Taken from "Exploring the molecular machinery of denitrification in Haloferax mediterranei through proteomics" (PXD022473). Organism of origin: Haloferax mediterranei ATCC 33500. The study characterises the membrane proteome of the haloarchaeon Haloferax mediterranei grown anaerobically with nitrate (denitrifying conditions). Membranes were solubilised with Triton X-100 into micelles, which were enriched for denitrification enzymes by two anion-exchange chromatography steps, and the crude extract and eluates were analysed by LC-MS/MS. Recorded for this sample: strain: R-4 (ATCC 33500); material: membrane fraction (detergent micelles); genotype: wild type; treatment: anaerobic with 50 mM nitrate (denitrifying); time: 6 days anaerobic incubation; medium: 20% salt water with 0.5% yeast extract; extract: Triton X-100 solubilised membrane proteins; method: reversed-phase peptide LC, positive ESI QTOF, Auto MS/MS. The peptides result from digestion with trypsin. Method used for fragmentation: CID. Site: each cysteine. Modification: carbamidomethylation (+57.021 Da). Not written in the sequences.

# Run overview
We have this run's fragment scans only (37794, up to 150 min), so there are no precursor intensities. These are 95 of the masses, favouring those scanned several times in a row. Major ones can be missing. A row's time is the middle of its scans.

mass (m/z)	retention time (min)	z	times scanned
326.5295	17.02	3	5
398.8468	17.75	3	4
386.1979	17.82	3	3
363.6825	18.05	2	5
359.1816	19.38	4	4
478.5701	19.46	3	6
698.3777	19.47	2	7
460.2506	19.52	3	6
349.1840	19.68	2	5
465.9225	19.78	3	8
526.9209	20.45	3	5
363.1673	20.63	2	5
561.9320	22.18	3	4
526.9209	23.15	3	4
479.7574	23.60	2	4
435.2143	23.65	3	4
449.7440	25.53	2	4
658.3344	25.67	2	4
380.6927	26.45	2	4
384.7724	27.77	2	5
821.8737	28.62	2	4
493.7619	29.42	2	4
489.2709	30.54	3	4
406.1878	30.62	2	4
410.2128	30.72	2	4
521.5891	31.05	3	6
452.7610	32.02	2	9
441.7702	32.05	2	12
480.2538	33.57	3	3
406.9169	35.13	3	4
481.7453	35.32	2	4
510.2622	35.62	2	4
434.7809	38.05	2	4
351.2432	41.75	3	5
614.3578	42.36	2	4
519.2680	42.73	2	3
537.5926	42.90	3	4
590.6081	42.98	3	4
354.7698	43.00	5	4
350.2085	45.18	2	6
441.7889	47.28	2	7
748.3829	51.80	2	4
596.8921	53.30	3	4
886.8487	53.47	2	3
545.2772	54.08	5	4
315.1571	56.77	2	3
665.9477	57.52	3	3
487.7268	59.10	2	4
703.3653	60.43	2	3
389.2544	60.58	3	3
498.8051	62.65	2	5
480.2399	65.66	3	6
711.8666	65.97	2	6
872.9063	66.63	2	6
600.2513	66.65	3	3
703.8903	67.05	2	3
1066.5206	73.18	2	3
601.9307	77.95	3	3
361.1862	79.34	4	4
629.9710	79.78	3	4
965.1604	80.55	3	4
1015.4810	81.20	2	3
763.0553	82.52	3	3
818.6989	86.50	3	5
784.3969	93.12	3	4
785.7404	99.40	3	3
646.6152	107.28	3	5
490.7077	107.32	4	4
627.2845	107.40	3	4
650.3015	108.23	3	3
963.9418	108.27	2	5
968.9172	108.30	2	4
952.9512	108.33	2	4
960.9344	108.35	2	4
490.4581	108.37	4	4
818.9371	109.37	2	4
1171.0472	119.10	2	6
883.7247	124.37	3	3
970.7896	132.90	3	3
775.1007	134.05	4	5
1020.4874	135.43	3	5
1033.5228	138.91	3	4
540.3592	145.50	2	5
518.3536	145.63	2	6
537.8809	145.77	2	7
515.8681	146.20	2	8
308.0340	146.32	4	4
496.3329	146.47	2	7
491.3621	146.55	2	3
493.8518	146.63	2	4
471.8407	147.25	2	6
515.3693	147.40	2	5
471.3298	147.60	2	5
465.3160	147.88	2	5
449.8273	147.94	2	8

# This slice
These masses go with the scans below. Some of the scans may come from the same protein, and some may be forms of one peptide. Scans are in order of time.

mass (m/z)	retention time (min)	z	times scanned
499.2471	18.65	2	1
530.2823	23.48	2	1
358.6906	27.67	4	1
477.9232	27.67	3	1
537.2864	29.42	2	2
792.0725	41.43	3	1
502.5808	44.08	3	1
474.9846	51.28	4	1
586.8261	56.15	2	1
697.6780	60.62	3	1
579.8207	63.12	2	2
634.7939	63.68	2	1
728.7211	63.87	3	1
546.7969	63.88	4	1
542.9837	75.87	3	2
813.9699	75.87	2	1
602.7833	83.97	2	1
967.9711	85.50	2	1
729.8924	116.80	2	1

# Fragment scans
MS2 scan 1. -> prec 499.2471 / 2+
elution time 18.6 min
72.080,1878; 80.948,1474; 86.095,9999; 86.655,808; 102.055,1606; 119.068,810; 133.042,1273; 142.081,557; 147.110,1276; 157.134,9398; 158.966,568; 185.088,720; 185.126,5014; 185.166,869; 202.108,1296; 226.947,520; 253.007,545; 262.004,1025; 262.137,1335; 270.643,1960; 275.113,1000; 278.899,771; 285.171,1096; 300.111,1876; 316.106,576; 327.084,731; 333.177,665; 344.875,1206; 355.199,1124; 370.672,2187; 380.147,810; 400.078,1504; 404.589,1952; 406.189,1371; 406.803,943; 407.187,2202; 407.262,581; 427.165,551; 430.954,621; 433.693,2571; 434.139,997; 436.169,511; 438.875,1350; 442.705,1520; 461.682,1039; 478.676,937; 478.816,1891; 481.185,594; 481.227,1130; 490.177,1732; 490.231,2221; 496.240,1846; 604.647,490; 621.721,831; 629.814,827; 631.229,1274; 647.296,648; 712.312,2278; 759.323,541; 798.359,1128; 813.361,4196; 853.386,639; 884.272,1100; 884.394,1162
Possible sequences:
1. LATSEYADK: 0.99
Source protein: Isocitrate dehydrogenase (NADP(+)) (icd, I3R7T1)
Peak annotations:
262.137 y2
333.177 y3
496.240 y4
712.312 y6
813.361 y7
407.187 y7^2
884.394 y8
442.705 y8^2
185.126 b2
433.693 y8-H2O^2
355.199 b4-H2O
647.296 b6-H2O
157.134 a2
490.231 precursor-H2O^2
380.147 int. SEY
86.095 L/I immonium
102.055 E immonium

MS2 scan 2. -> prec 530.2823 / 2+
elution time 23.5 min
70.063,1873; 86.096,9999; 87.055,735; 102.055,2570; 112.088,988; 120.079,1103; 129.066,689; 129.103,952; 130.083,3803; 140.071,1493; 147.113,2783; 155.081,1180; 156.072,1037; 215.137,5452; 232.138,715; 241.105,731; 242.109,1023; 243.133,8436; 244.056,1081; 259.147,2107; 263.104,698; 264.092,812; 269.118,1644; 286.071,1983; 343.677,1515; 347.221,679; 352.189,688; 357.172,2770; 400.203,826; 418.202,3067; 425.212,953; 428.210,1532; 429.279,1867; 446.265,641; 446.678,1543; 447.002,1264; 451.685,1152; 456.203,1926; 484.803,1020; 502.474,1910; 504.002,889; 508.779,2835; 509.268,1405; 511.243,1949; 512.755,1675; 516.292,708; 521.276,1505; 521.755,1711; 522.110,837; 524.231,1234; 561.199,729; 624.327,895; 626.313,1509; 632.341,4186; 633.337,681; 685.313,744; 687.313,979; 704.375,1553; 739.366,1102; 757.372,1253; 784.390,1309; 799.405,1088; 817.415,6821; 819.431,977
Possible sequences:
1. IENATLADGR: 0.90
Source protein: Dihydroorotase (pyrC, I3R5S7)
Peak annotations:
232.138 y2
418.202 y4
632.341 y6
352.189 y7^2
817.415 y8
243.133 b2
357.172 b3
428.210 b4
343.677 y7-NH3^2
799.405 y8-H2O
400.203 y8-H2O^2
511.243 b5-H2O
624.327 b6-H2O
215.137 a2
521.276 precursor-H2O^2
521.755 precursor-NH3^2
86.096 L/I immonium
87.055 N immonium
102.055 E immonium

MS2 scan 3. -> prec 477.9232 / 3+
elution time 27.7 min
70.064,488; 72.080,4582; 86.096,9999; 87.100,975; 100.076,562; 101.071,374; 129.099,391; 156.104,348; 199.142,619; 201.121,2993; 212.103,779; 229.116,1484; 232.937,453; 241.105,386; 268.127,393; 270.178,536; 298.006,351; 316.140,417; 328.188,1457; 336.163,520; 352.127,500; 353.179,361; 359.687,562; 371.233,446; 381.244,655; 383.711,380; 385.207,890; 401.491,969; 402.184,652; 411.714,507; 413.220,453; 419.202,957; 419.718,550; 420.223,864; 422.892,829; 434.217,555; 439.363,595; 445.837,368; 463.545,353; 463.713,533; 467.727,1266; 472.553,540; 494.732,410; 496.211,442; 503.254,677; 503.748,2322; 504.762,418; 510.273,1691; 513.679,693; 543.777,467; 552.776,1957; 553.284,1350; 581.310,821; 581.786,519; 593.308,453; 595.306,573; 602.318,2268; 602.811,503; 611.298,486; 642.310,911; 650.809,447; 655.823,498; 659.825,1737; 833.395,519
Possible sequences:
1. IDVVATDHAPHTR: 0.90
Source protein: Dihydroorotase (pyrC, I3R5S7)
Peak annotations:
413.220 y3
510.273 y4
581.310 y5
359.687 y6^2
833.395 y7
467.727 y8^2
552.776 y10^2
602.318 y11^2
659.825 y12^2
229.116 b2
328.188 b3
494.732 y9-NH3^2
543.777 y10-H2O^2
593.308 y11-H2O^2
650.809 y12-H2O^2
201.121 a2
199.142 int. VV
270.178 int. VVA
336.163 int. PHT
385.207 int. DVVA
70.064 P immonium
72.080 V immonium
86.096 L/I immonium
87.100 L/I immonium isotope

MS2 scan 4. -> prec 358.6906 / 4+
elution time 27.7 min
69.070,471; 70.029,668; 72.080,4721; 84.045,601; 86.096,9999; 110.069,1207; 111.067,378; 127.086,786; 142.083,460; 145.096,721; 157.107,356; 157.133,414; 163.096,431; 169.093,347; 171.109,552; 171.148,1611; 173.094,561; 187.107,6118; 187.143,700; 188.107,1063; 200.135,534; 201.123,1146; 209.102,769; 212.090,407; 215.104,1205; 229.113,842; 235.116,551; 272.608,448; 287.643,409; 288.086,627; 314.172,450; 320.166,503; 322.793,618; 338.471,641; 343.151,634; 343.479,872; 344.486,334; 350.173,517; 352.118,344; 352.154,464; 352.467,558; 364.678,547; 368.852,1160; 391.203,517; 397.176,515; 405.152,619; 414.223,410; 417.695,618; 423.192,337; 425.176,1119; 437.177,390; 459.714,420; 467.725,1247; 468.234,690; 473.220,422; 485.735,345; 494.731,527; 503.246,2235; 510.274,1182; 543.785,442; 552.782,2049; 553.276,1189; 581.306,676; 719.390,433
The same neutral mass as scan 3, at another charge and at about the same time. The peaks in common include that scan's b2, y4, y5, y8^2 and y10^2.
Possible sequences:
1. IDVVATDHAPHTR: 0.90
Source protein: Dihydroorotase (pyrC, I3R5S7)
Peak annotations:
510.274 y4
581.306 y5
467.725 y8^2
503.246 y9^2
552.782 y10^2
368.852 y10^3
229.113 b2
157.107 y1-H2O
494.731 y9-NH3^2
543.785 y10-H2O^2
201.123 a2
209.102 int. HA
235.116 int. PH
425.176 int. ATDH
72.080 V immonium
86.096 L/I immonium
110.069 H immonium

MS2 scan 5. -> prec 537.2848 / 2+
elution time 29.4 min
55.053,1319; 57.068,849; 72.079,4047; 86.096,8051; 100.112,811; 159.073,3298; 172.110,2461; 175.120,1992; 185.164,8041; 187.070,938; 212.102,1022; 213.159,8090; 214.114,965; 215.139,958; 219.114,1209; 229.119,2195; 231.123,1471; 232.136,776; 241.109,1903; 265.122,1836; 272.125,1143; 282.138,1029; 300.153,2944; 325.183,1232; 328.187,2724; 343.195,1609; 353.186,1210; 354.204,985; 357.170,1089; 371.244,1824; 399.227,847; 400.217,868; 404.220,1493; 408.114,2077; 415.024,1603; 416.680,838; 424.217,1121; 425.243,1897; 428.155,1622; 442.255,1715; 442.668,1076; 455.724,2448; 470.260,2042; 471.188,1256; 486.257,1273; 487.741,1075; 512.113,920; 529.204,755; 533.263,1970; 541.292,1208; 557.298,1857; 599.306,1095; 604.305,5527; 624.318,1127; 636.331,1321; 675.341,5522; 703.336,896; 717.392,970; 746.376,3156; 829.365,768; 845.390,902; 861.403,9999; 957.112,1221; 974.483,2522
Possible sequences:
1. VLDAAAEATGR: 0.99
Source protein: Isocitrate dehydrogenase (NADP(+)) (icd, I3R7T1)
Peak annotations:
175.120 y1
232.136 y2
404.220 y4
533.263 y5
604.305 y6
675.341 y7
746.376 y8
861.403 y9
974.483 y10
487.741 y10^2
213.159 b2
328.187 b3
399.227 b4
470.260 b5
541.292 b6
185.164 a2
187.070 int. DA
229.119 int. LD
272.125 int. AAE
300.153 int. LDA
72.079 V immonium
86.096 L/I immonium

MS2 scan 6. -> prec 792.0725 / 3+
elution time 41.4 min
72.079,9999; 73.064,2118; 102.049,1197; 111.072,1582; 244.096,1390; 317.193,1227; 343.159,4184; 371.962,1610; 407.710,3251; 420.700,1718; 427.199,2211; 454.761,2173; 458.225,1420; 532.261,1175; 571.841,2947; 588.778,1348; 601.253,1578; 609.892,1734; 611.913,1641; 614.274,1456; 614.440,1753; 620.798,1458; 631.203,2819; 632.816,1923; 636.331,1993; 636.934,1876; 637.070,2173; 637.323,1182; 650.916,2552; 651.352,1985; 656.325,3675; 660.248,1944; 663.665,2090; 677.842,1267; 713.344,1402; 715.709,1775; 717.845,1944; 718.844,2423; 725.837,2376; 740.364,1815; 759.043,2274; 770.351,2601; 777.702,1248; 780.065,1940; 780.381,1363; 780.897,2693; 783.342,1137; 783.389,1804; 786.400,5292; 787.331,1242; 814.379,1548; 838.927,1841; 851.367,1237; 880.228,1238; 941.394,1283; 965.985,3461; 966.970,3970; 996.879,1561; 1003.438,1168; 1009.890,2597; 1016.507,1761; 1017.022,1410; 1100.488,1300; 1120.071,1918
Possible sequences:
1. VGGETGAQIHIAHTSTPEGVDAAR: 0.90
Source protein: Dihydroorotase (pyrC, I3R5S7)
Peak annotations:
317.193 y3
407.710 y8^2
458.225 y9^2
620.798 y12^2
656.325 y13^2
965.985 y19^2
1016.507 y20^2
759.043 y23^3
343.159 b4
636.331 b13^2
780.897 b16^2
677.842 b14-H2O^2
786.400 precursor-NH3^3
72.079 V immonium

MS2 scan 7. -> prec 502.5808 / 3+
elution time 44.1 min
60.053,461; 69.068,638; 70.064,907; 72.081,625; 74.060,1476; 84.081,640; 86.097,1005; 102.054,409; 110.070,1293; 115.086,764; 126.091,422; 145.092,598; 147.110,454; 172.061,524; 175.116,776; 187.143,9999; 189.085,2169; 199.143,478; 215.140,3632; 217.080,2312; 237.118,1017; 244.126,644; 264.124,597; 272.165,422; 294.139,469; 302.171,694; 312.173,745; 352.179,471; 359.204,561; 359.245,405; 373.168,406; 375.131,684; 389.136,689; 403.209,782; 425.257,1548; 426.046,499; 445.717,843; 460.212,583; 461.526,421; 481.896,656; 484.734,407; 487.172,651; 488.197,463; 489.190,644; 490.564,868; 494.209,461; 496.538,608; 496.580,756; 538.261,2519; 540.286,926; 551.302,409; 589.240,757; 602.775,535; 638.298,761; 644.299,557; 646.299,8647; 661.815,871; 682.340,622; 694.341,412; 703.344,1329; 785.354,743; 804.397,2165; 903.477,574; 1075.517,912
Possible sequences:
1. TISEGDVTYDLHR: 0.99
Source protein: Isocitrate dehydrogenase (NADP(+)) (icd, I3R7T1)
Peak annotations:
175.116 y1
312.173 y2
425.257 y3
540.286 y4
703.344 y5
352.179 y5^2
804.397 y6
903.477 y7
1075.517 y9
538.261 y9^2
602.775 y10^2
646.299 y11^2
215.140 b2
302.171 b3
694.341 y12-NH3^2
785.354 b8-H2O
74.060 a1
187.143 a2
496.580 precursor-H2O^3
189.085 int. SE-CO
217.080 int. SE
373.168 int. GDVT
72.081 V immonium
86.097 L/I immonium
102.054 E immonium
110.070 H immonium

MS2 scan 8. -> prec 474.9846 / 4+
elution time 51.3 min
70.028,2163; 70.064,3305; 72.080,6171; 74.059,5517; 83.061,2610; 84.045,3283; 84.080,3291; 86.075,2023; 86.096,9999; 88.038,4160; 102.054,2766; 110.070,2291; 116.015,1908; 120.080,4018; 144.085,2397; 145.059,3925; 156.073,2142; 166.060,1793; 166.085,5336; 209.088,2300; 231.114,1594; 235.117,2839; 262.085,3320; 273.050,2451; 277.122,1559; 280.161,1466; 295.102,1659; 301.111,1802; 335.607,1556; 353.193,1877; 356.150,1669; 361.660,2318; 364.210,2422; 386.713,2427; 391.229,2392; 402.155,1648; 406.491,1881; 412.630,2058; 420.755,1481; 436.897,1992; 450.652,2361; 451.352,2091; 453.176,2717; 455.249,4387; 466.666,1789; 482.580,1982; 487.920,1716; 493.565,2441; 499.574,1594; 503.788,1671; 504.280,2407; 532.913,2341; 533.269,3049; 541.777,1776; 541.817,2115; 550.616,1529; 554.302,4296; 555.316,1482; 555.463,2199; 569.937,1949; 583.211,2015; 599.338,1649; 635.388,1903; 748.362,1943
Possible sequences:
1. DGGATCEVTPHHLFLSR: 0.90
Source protein: Dihydroorotase (pyrC, I3R5S7)
Peak annotations:
635.388 y5
455.249 y7^2
503.788 y8^2
554.302 y9^2
748.362 y12^2
301.111 b4
402.155 b5
504.280 y4-H2O
88.038 a1
145.059 a2
70.064 P immonium
72.080 V immonium
74.059 T immonium
86.096 L/I immonium
102.054 E immonium
110.070 H immonium
120.080 F immonium

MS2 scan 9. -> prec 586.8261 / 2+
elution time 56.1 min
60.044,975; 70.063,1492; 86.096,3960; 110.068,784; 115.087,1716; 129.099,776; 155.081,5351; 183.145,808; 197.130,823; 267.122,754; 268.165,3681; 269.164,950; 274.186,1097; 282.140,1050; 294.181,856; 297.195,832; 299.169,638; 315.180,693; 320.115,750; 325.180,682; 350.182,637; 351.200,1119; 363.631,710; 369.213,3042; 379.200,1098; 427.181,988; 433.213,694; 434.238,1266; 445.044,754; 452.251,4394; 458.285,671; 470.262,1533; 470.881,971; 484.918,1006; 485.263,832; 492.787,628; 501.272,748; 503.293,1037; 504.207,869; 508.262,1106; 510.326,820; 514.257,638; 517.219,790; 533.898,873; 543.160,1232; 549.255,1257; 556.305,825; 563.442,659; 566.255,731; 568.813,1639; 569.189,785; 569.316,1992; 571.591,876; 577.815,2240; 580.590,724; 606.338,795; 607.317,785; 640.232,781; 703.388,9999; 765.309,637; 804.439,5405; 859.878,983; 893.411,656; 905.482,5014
Possible sequences:
1. GPLTTPVGAGFR: 0.90
Source protein: Isocitrate dehydrogenase (NADP(+)) (icd, I3R7T1)
Peak annotations:
606.338 y6
703.388 y7
804.439 y8
905.482 y9
155.081 b2
268.165 b3
369.213 b4
470.262 b5
433.213 y4-NH3
501.272 y10-NH3^2
351.200 b4-H2O
452.251 b5-H2O
577.815 precursor-H2O^2
197.130 int. PV
70.063 P immonium
86.096 L/I immonium

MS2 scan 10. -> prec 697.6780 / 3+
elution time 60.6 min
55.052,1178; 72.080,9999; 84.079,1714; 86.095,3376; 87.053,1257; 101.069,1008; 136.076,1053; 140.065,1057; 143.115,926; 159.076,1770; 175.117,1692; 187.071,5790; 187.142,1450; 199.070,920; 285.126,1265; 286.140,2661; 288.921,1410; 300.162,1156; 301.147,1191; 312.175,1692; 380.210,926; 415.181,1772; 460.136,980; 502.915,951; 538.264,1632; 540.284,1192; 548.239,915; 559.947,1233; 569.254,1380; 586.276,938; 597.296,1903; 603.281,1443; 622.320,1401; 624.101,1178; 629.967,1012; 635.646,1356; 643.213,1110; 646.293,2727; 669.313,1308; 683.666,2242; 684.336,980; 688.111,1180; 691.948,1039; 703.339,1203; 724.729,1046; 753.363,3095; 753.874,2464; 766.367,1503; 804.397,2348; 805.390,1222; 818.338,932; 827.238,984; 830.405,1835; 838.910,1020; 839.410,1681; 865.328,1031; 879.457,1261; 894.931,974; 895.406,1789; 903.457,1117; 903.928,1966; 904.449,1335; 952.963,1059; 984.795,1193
Against scan 7, this peptide measures about 585.29 Da heavier. The peaks in common include scan 7's y1, y2, y4, y5, y6, y7, y9^2 and y11^2.
Possible sequences:
1. DAVEK[Carbamyl]TISEGDVTYDLHR: 0.90
Source protein: Isocitrate dehydrogenase (NADP(+)) (icd, I3R7T1)
Peak annotations:
175.117 y1
312.175 y2
540.284 y4
703.339 y5
804.397 y6
903.457 y7
538.264 y9^2
646.293 y11^2
753.363 y13^2
838.910 y14^2
952.963 y16^2
635.646 y16^3
187.071 b2
286.140 b3
415.181 b4
586.276 b5
830.405 y14-NH3^2
894.931 y15-NH3^2
569.254 b5-NH3
285.126 b5-NH3^2
669.313 b6-H2O
159.076 a2
301.147 int. EK[Carbamyl]
72.080 V immonium
86.095 L/I immonium
136.076 Y immonium
839.410 y14^2 isotope

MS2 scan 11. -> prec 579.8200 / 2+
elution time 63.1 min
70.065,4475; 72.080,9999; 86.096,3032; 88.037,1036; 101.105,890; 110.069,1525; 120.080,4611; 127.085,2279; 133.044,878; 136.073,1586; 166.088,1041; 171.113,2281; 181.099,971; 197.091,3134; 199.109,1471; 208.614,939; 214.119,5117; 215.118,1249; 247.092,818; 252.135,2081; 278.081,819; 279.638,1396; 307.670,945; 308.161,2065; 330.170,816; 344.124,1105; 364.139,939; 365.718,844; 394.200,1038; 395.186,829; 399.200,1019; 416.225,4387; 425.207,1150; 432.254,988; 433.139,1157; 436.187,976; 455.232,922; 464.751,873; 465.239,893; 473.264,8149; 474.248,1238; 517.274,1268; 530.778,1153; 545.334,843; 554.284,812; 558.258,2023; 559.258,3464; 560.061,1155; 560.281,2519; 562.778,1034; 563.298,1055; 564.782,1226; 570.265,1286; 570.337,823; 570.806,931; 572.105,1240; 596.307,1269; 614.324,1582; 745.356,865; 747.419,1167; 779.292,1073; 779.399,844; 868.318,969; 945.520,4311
Possible sequences:
1. VNPTAMILSGR: 0.90
Source protein: Isocitrate dehydrogenase (NADP(+)) (icd, I3R7T1)
Peak annotations:
432.254 y4
747.419 y7
945.520 y9
473.264 y9^2
214.119 b2
416.225 y8-NH3^2
464.751 y9-NH3^2
197.091 b2-NH3
171.113 int. PT-CO
181.099 int. PT-H2O
199.109 int. PT
70.065 P immonium
72.080 V immonium
86.096 L/I immonium

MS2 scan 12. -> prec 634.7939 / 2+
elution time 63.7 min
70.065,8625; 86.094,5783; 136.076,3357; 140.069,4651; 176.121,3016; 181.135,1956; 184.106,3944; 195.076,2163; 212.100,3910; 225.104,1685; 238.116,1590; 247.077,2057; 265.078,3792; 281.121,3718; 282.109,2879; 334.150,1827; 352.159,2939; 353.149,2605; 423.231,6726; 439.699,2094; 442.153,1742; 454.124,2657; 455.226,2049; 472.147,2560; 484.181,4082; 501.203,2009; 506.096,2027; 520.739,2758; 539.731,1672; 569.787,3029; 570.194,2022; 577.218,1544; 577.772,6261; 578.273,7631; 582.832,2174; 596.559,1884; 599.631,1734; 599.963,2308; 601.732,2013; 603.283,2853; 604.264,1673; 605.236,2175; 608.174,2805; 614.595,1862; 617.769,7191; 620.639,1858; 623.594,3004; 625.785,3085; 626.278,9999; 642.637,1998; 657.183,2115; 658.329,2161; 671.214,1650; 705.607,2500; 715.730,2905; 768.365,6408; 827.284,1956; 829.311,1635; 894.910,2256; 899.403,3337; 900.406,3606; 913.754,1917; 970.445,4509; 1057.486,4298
Possible sequences:
1. NPSAMDMVTFR: 0.99
Source protein: Isocitrate dehydrogenase (NADP(+)) (icd, I3R7T1)
Peak annotations:
423.231 y3
768.365 y6
899.403 y7
970.445 y8
1057.486 y9
577.772 y10^2
212.100 b2
501.203 b5
520.739 y9-NH3^2
195.076 b2-NH3
281.121 b3-H2O
282.109 b3-NH3
352.159 b4-H2O
353.149 b4-NH3
484.181 b5-NH3
829.311 b8-NH3
184.106 a2
625.785 precursor-H2O^2
626.278 precursor-NH3^2
70.065 P immonium
578.273 y10^2 isotope
900.406 y7 isotope

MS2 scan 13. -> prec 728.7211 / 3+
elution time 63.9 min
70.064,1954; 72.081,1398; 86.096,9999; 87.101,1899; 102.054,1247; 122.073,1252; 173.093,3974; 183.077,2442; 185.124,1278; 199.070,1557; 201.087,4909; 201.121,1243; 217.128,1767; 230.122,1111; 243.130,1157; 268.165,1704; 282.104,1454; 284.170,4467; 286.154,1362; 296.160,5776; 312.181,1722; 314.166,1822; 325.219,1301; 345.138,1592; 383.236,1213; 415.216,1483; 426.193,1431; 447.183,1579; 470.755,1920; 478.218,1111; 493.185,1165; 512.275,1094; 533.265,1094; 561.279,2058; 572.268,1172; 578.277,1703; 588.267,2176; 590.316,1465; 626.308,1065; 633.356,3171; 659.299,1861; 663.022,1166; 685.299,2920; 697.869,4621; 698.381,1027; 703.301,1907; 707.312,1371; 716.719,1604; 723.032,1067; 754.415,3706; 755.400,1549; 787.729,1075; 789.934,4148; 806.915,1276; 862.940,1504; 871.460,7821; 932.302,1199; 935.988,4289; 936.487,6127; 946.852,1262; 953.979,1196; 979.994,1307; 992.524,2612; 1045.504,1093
Possible sequences:
1. EAIEYAIENDRPSVTLVHK: 0.99
Source protein: Isocitrate dehydrogenase (NADP(+)) (icd, I3R7T1)
Peak annotations:
284.170 y2
383.236 y3
633.356 y11^2
697.869 y12^2
754.415 y13^2
789.934 y14^2
871.460 y15^2
935.988 y16^2
992.524 y17^2
201.087 b2
314.166 b3
862.940 y15-NH3^2
183.077 b2-H2O
296.160 b3-H2O
588.267 b5-H2O
659.299 b6-H2O
102.054 a1
173.093 a2
723.032 precursor-NH3^3
201.121 int. VT
70.064 P immonium
72.081 V immonium
86.096 L/I immonium
87.101 L/I immonium isotope
936.487 y16^2 isotope

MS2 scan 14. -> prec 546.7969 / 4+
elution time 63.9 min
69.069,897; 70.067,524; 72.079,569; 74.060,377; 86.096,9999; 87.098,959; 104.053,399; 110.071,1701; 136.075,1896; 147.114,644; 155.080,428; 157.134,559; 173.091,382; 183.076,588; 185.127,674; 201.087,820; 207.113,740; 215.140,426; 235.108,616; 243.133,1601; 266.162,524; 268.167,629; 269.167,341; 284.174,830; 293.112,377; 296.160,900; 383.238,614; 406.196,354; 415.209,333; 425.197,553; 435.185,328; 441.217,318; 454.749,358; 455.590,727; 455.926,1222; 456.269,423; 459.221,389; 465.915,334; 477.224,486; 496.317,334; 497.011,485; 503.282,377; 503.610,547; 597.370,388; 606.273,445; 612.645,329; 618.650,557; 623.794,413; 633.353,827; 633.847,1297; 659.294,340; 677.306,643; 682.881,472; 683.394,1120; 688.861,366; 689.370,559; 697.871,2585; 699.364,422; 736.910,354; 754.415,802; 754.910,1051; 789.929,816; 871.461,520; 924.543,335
The same neutral mass as scan 13, at another charge and at about the same time. Recurring here: that scan's b2, y2, y3, y11^2, y12^2, y13^2, y14^2 and y15^2.
Possible sequences:
1. EAIEYAIENDRPSVTLVHK: 0.90
Source protein: Isocitrate dehydrogenase (NADP(+)) (icd, I3R7T1)
Peak annotations:
147.114 y1
74.060 y1^2
284.174 y2
383.238 y3
496.317 y4
597.370 y5
633.353 y11^2
697.871 y12^2
754.415 y13^2
503.282 y13^3
789.929 y14^2
871.461 y15^2
201.087 b2
606.273 b5
677.306 b6
266.162 y2-H2O
688.861 y12-H2O^2
689.370 y12-NH3^2
183.076 b2-H2O
296.160 b3-H2O
425.197 b4-H2O
659.294 b6-H2O
173.091 a2
157.134 int. AI-CO
185.127 int. AI
207.113 int. YA-CO
215.140 int. TL
235.108 int. YA
243.133 int. IE
293.112 int. EY
406.196 int. IEY
70.067 P immonium
72.079 V immonium
86.096 L/I immonium
110.071 H immonium
136.075 Y immonium
87.098 L/I immonium isotope
754.910 y13^2 isotope

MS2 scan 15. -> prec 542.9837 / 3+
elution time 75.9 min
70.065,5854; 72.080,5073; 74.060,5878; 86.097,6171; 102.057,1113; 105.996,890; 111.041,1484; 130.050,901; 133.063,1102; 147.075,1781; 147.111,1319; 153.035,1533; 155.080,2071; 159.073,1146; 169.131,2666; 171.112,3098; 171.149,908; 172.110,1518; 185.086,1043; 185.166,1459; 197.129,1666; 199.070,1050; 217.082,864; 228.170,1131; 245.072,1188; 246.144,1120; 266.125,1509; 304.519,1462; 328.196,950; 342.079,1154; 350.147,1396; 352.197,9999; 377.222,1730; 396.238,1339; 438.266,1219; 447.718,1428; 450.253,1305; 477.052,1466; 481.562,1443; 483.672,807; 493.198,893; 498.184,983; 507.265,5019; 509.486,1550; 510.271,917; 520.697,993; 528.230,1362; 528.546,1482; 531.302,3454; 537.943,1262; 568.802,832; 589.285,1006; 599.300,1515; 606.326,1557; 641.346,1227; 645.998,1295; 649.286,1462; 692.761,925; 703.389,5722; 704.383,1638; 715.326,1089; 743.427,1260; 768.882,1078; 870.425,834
Possible sequences:
1. VAIK[Carbamyl]GPLTTPVGAGFR: 0.35
2. something else: 0.65
Source protein: Isocitrate dehydrogenase (NADP(+)) (icd, I3R7T1), if the peptide is right
Peak annotations:
507.265 y5
606.326 y6
703.389 y7
352.197 y7^2
171.112 b2
438.266 b4-NH3
70.065 P immonium
72.080 V immonium
74.060 T immonium
86.097 L/I immonium

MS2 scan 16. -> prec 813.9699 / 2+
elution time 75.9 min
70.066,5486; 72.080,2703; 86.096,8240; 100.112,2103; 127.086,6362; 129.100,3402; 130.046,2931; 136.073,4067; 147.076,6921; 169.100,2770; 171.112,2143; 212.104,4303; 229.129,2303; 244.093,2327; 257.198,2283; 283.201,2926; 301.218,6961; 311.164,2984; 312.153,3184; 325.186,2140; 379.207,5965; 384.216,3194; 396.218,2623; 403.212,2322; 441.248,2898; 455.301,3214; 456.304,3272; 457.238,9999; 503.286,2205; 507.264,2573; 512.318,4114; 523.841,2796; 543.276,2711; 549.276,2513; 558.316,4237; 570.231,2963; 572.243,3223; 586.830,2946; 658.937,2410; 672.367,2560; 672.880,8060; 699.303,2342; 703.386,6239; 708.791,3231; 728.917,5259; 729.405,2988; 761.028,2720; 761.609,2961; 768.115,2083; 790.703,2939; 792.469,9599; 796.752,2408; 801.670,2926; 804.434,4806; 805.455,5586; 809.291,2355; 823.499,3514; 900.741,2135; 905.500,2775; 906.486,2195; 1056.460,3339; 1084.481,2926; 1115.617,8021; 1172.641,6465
Compared with scan 9, the neutral mass is about 454.29 Da heavier. Recurring here: that scan's y7 and y8. Shifted by that mass: scan 9's b4 to 823.499 (b8 here).
Possible sequences:
1. VAIK[Carbamyl]GPLTTPVGAGFR: 0.90
Source protein: Isocitrate dehydrogenase (NADP(+)) (icd, I3R7T1)
Peak annotations:
379.207 y3
507.264 y5
703.386 y7
804.434 y8
1115.617 y11
558.316 y11^2
1172.641 y12
586.830 y12^2
672.367 y13^2
728.917 y14^2
171.112 b2
455.301 b4
512.318 b5
823.499 b8
805.455 precursor-NH3^2
325.186 int. PVGA
70.066 P immonium
72.080 V immonium
86.096 L/I immonium

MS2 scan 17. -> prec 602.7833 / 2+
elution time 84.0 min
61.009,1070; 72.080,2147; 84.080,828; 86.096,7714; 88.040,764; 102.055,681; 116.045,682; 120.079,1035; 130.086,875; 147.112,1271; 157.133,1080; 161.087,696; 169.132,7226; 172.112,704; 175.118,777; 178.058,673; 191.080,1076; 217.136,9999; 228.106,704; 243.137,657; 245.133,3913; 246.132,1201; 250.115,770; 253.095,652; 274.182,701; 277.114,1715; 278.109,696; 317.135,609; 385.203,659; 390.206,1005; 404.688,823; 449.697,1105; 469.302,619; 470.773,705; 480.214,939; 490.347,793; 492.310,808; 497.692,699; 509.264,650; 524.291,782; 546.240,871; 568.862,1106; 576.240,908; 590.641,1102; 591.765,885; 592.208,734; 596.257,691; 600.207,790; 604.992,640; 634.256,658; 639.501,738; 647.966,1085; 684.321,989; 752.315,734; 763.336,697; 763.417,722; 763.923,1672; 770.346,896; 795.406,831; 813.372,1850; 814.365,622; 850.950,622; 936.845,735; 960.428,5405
Possible sequences:
1. LMFEYMGWK: 0.99
Source protein: Isocitrate dehydrogenase (NADP(+)) (icd, I3R7T1)
Peak annotations:
147.112 y1
390.206 y3
684.321 y5
813.372 y6
960.428 y7
546.240 y8^2
245.133 b2
130.086 y1-NH3
217.136 a2
84.080 K-NH3 immonium
86.096 L/I immonium
102.055 E immonium
120.079 F immonium

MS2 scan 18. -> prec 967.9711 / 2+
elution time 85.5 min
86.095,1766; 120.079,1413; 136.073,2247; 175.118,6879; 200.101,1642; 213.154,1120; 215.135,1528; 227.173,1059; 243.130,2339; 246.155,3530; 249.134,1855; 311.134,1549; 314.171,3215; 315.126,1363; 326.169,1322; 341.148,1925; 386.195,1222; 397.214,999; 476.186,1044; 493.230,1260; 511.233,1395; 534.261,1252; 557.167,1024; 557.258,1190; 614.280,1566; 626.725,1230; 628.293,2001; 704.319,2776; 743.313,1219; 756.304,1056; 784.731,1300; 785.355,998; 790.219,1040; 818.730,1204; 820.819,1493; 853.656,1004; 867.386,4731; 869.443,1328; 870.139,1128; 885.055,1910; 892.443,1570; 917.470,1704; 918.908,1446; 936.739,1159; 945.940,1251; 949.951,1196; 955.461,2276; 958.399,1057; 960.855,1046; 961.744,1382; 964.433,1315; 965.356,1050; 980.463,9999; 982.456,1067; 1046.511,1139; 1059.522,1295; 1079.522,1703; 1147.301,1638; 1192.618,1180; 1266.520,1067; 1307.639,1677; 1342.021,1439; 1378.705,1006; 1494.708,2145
Possible sequences:
1. IEAGADADLVLYDLDDAR: 0.99
Source protein: Dihydroorotase (pyrC, I3R5S7)
Peak annotations:
175.118 y1
246.155 y2
704.319 y6
867.386 y7
980.463 y8
1079.522 y9
1192.618 y10
1307.639 y11
1378.705 y12
243.130 b2
314.171 b3
557.258 b6
628.293 b7
743.313 b8
955.461 b10
215.135 a2
200.101 int. AGA
86.095 L/I immonium
136.073 Y immonium

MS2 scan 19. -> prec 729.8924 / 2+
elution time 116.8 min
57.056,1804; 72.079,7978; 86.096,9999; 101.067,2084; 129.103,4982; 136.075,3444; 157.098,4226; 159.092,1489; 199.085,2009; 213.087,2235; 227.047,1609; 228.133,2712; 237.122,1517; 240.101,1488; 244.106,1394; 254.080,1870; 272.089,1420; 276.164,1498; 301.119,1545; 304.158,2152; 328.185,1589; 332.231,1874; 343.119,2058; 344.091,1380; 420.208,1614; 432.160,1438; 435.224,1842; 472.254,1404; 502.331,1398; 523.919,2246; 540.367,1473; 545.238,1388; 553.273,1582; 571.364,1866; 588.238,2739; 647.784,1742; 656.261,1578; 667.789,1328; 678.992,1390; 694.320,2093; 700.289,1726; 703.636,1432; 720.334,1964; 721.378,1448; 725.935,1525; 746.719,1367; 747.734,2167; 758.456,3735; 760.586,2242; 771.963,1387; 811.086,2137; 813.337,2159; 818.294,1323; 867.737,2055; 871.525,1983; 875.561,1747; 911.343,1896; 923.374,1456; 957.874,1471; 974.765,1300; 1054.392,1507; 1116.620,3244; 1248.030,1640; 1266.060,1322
Possible sequences:
1. [Carbamyl]-IADNMLQQLLTR: 0.90
Source protein: Isocitrate dehydrogenase (NADP(+)) (icd, I3R7T1)
Peak annotations:
276.164 y2
502.331 y4
758.456 y6
871.525 y7
1116.620 y9
157.098 b1
228.133 b2
588.238 b5
129.103 a1
721.378 precursor-NH3^2
86.096 L/I immonium

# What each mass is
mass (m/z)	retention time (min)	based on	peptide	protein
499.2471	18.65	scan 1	LATSEYADK	icd
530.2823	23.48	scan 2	IENATLADGR	pyrC
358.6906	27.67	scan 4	IDVVATDHAPHTR	pyrC
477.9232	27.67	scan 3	IDVVATDHAPHTR	pyrC
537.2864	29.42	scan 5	VLDAAAEATGR	icd
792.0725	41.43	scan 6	VGGETGAQIHIAHTSTPEGVDAAR	pyrC
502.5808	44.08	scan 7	TISEGDVTYDLHR	icd
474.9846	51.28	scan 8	DGGATCEVTPHHLFLSR	pyrC
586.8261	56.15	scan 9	GPLTTPVGAGFR	icd
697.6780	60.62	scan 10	DAVEK[Carbamyl]TISEGDVTYDLHR	icd
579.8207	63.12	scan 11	VNPTAMILSGR	icd
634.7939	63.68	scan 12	NPSAMDMVTFR	icd
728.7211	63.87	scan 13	EAIEYAIENDRPSVTLVHK	icd
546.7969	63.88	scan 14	EAIEYAIENDRPSVTLVHK	icd
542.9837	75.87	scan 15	VAIK[Carbamyl]GPLTTPVGAGFR (only a guess)	icd, if the peptide is right
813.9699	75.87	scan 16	VAIK[Carbamyl]GPLTTPVGAGFR	icd
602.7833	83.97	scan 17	LMFEYMGWK	icd
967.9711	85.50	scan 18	IEAGADADLVLYDLDDAR	pyrC
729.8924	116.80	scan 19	[Carbamyl]-IADNMLQQLLTR	icd

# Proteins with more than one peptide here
- Scans 1, 5, 7, 9, 10, 11, 12, 13, 14, 16, 17 and 19: 11 peptides of Isocitrate dehydrogenase (NADP(+)) (icd, I3R7T1). These scans cover residues 51-61, 95-110, 141-151, 210-228, 280-291, 350-369, 377-394 and 402-410 of its 419 residues. Scan 15 may belong here too.
- Scans 2, 3, 4, 6, 8 and 18: 5 peptides of Dihydroorotase (pyrC, I3R5S7). These scans cover residues 3-12, 218-258, 292-304 and 362-379 of its 429 residues.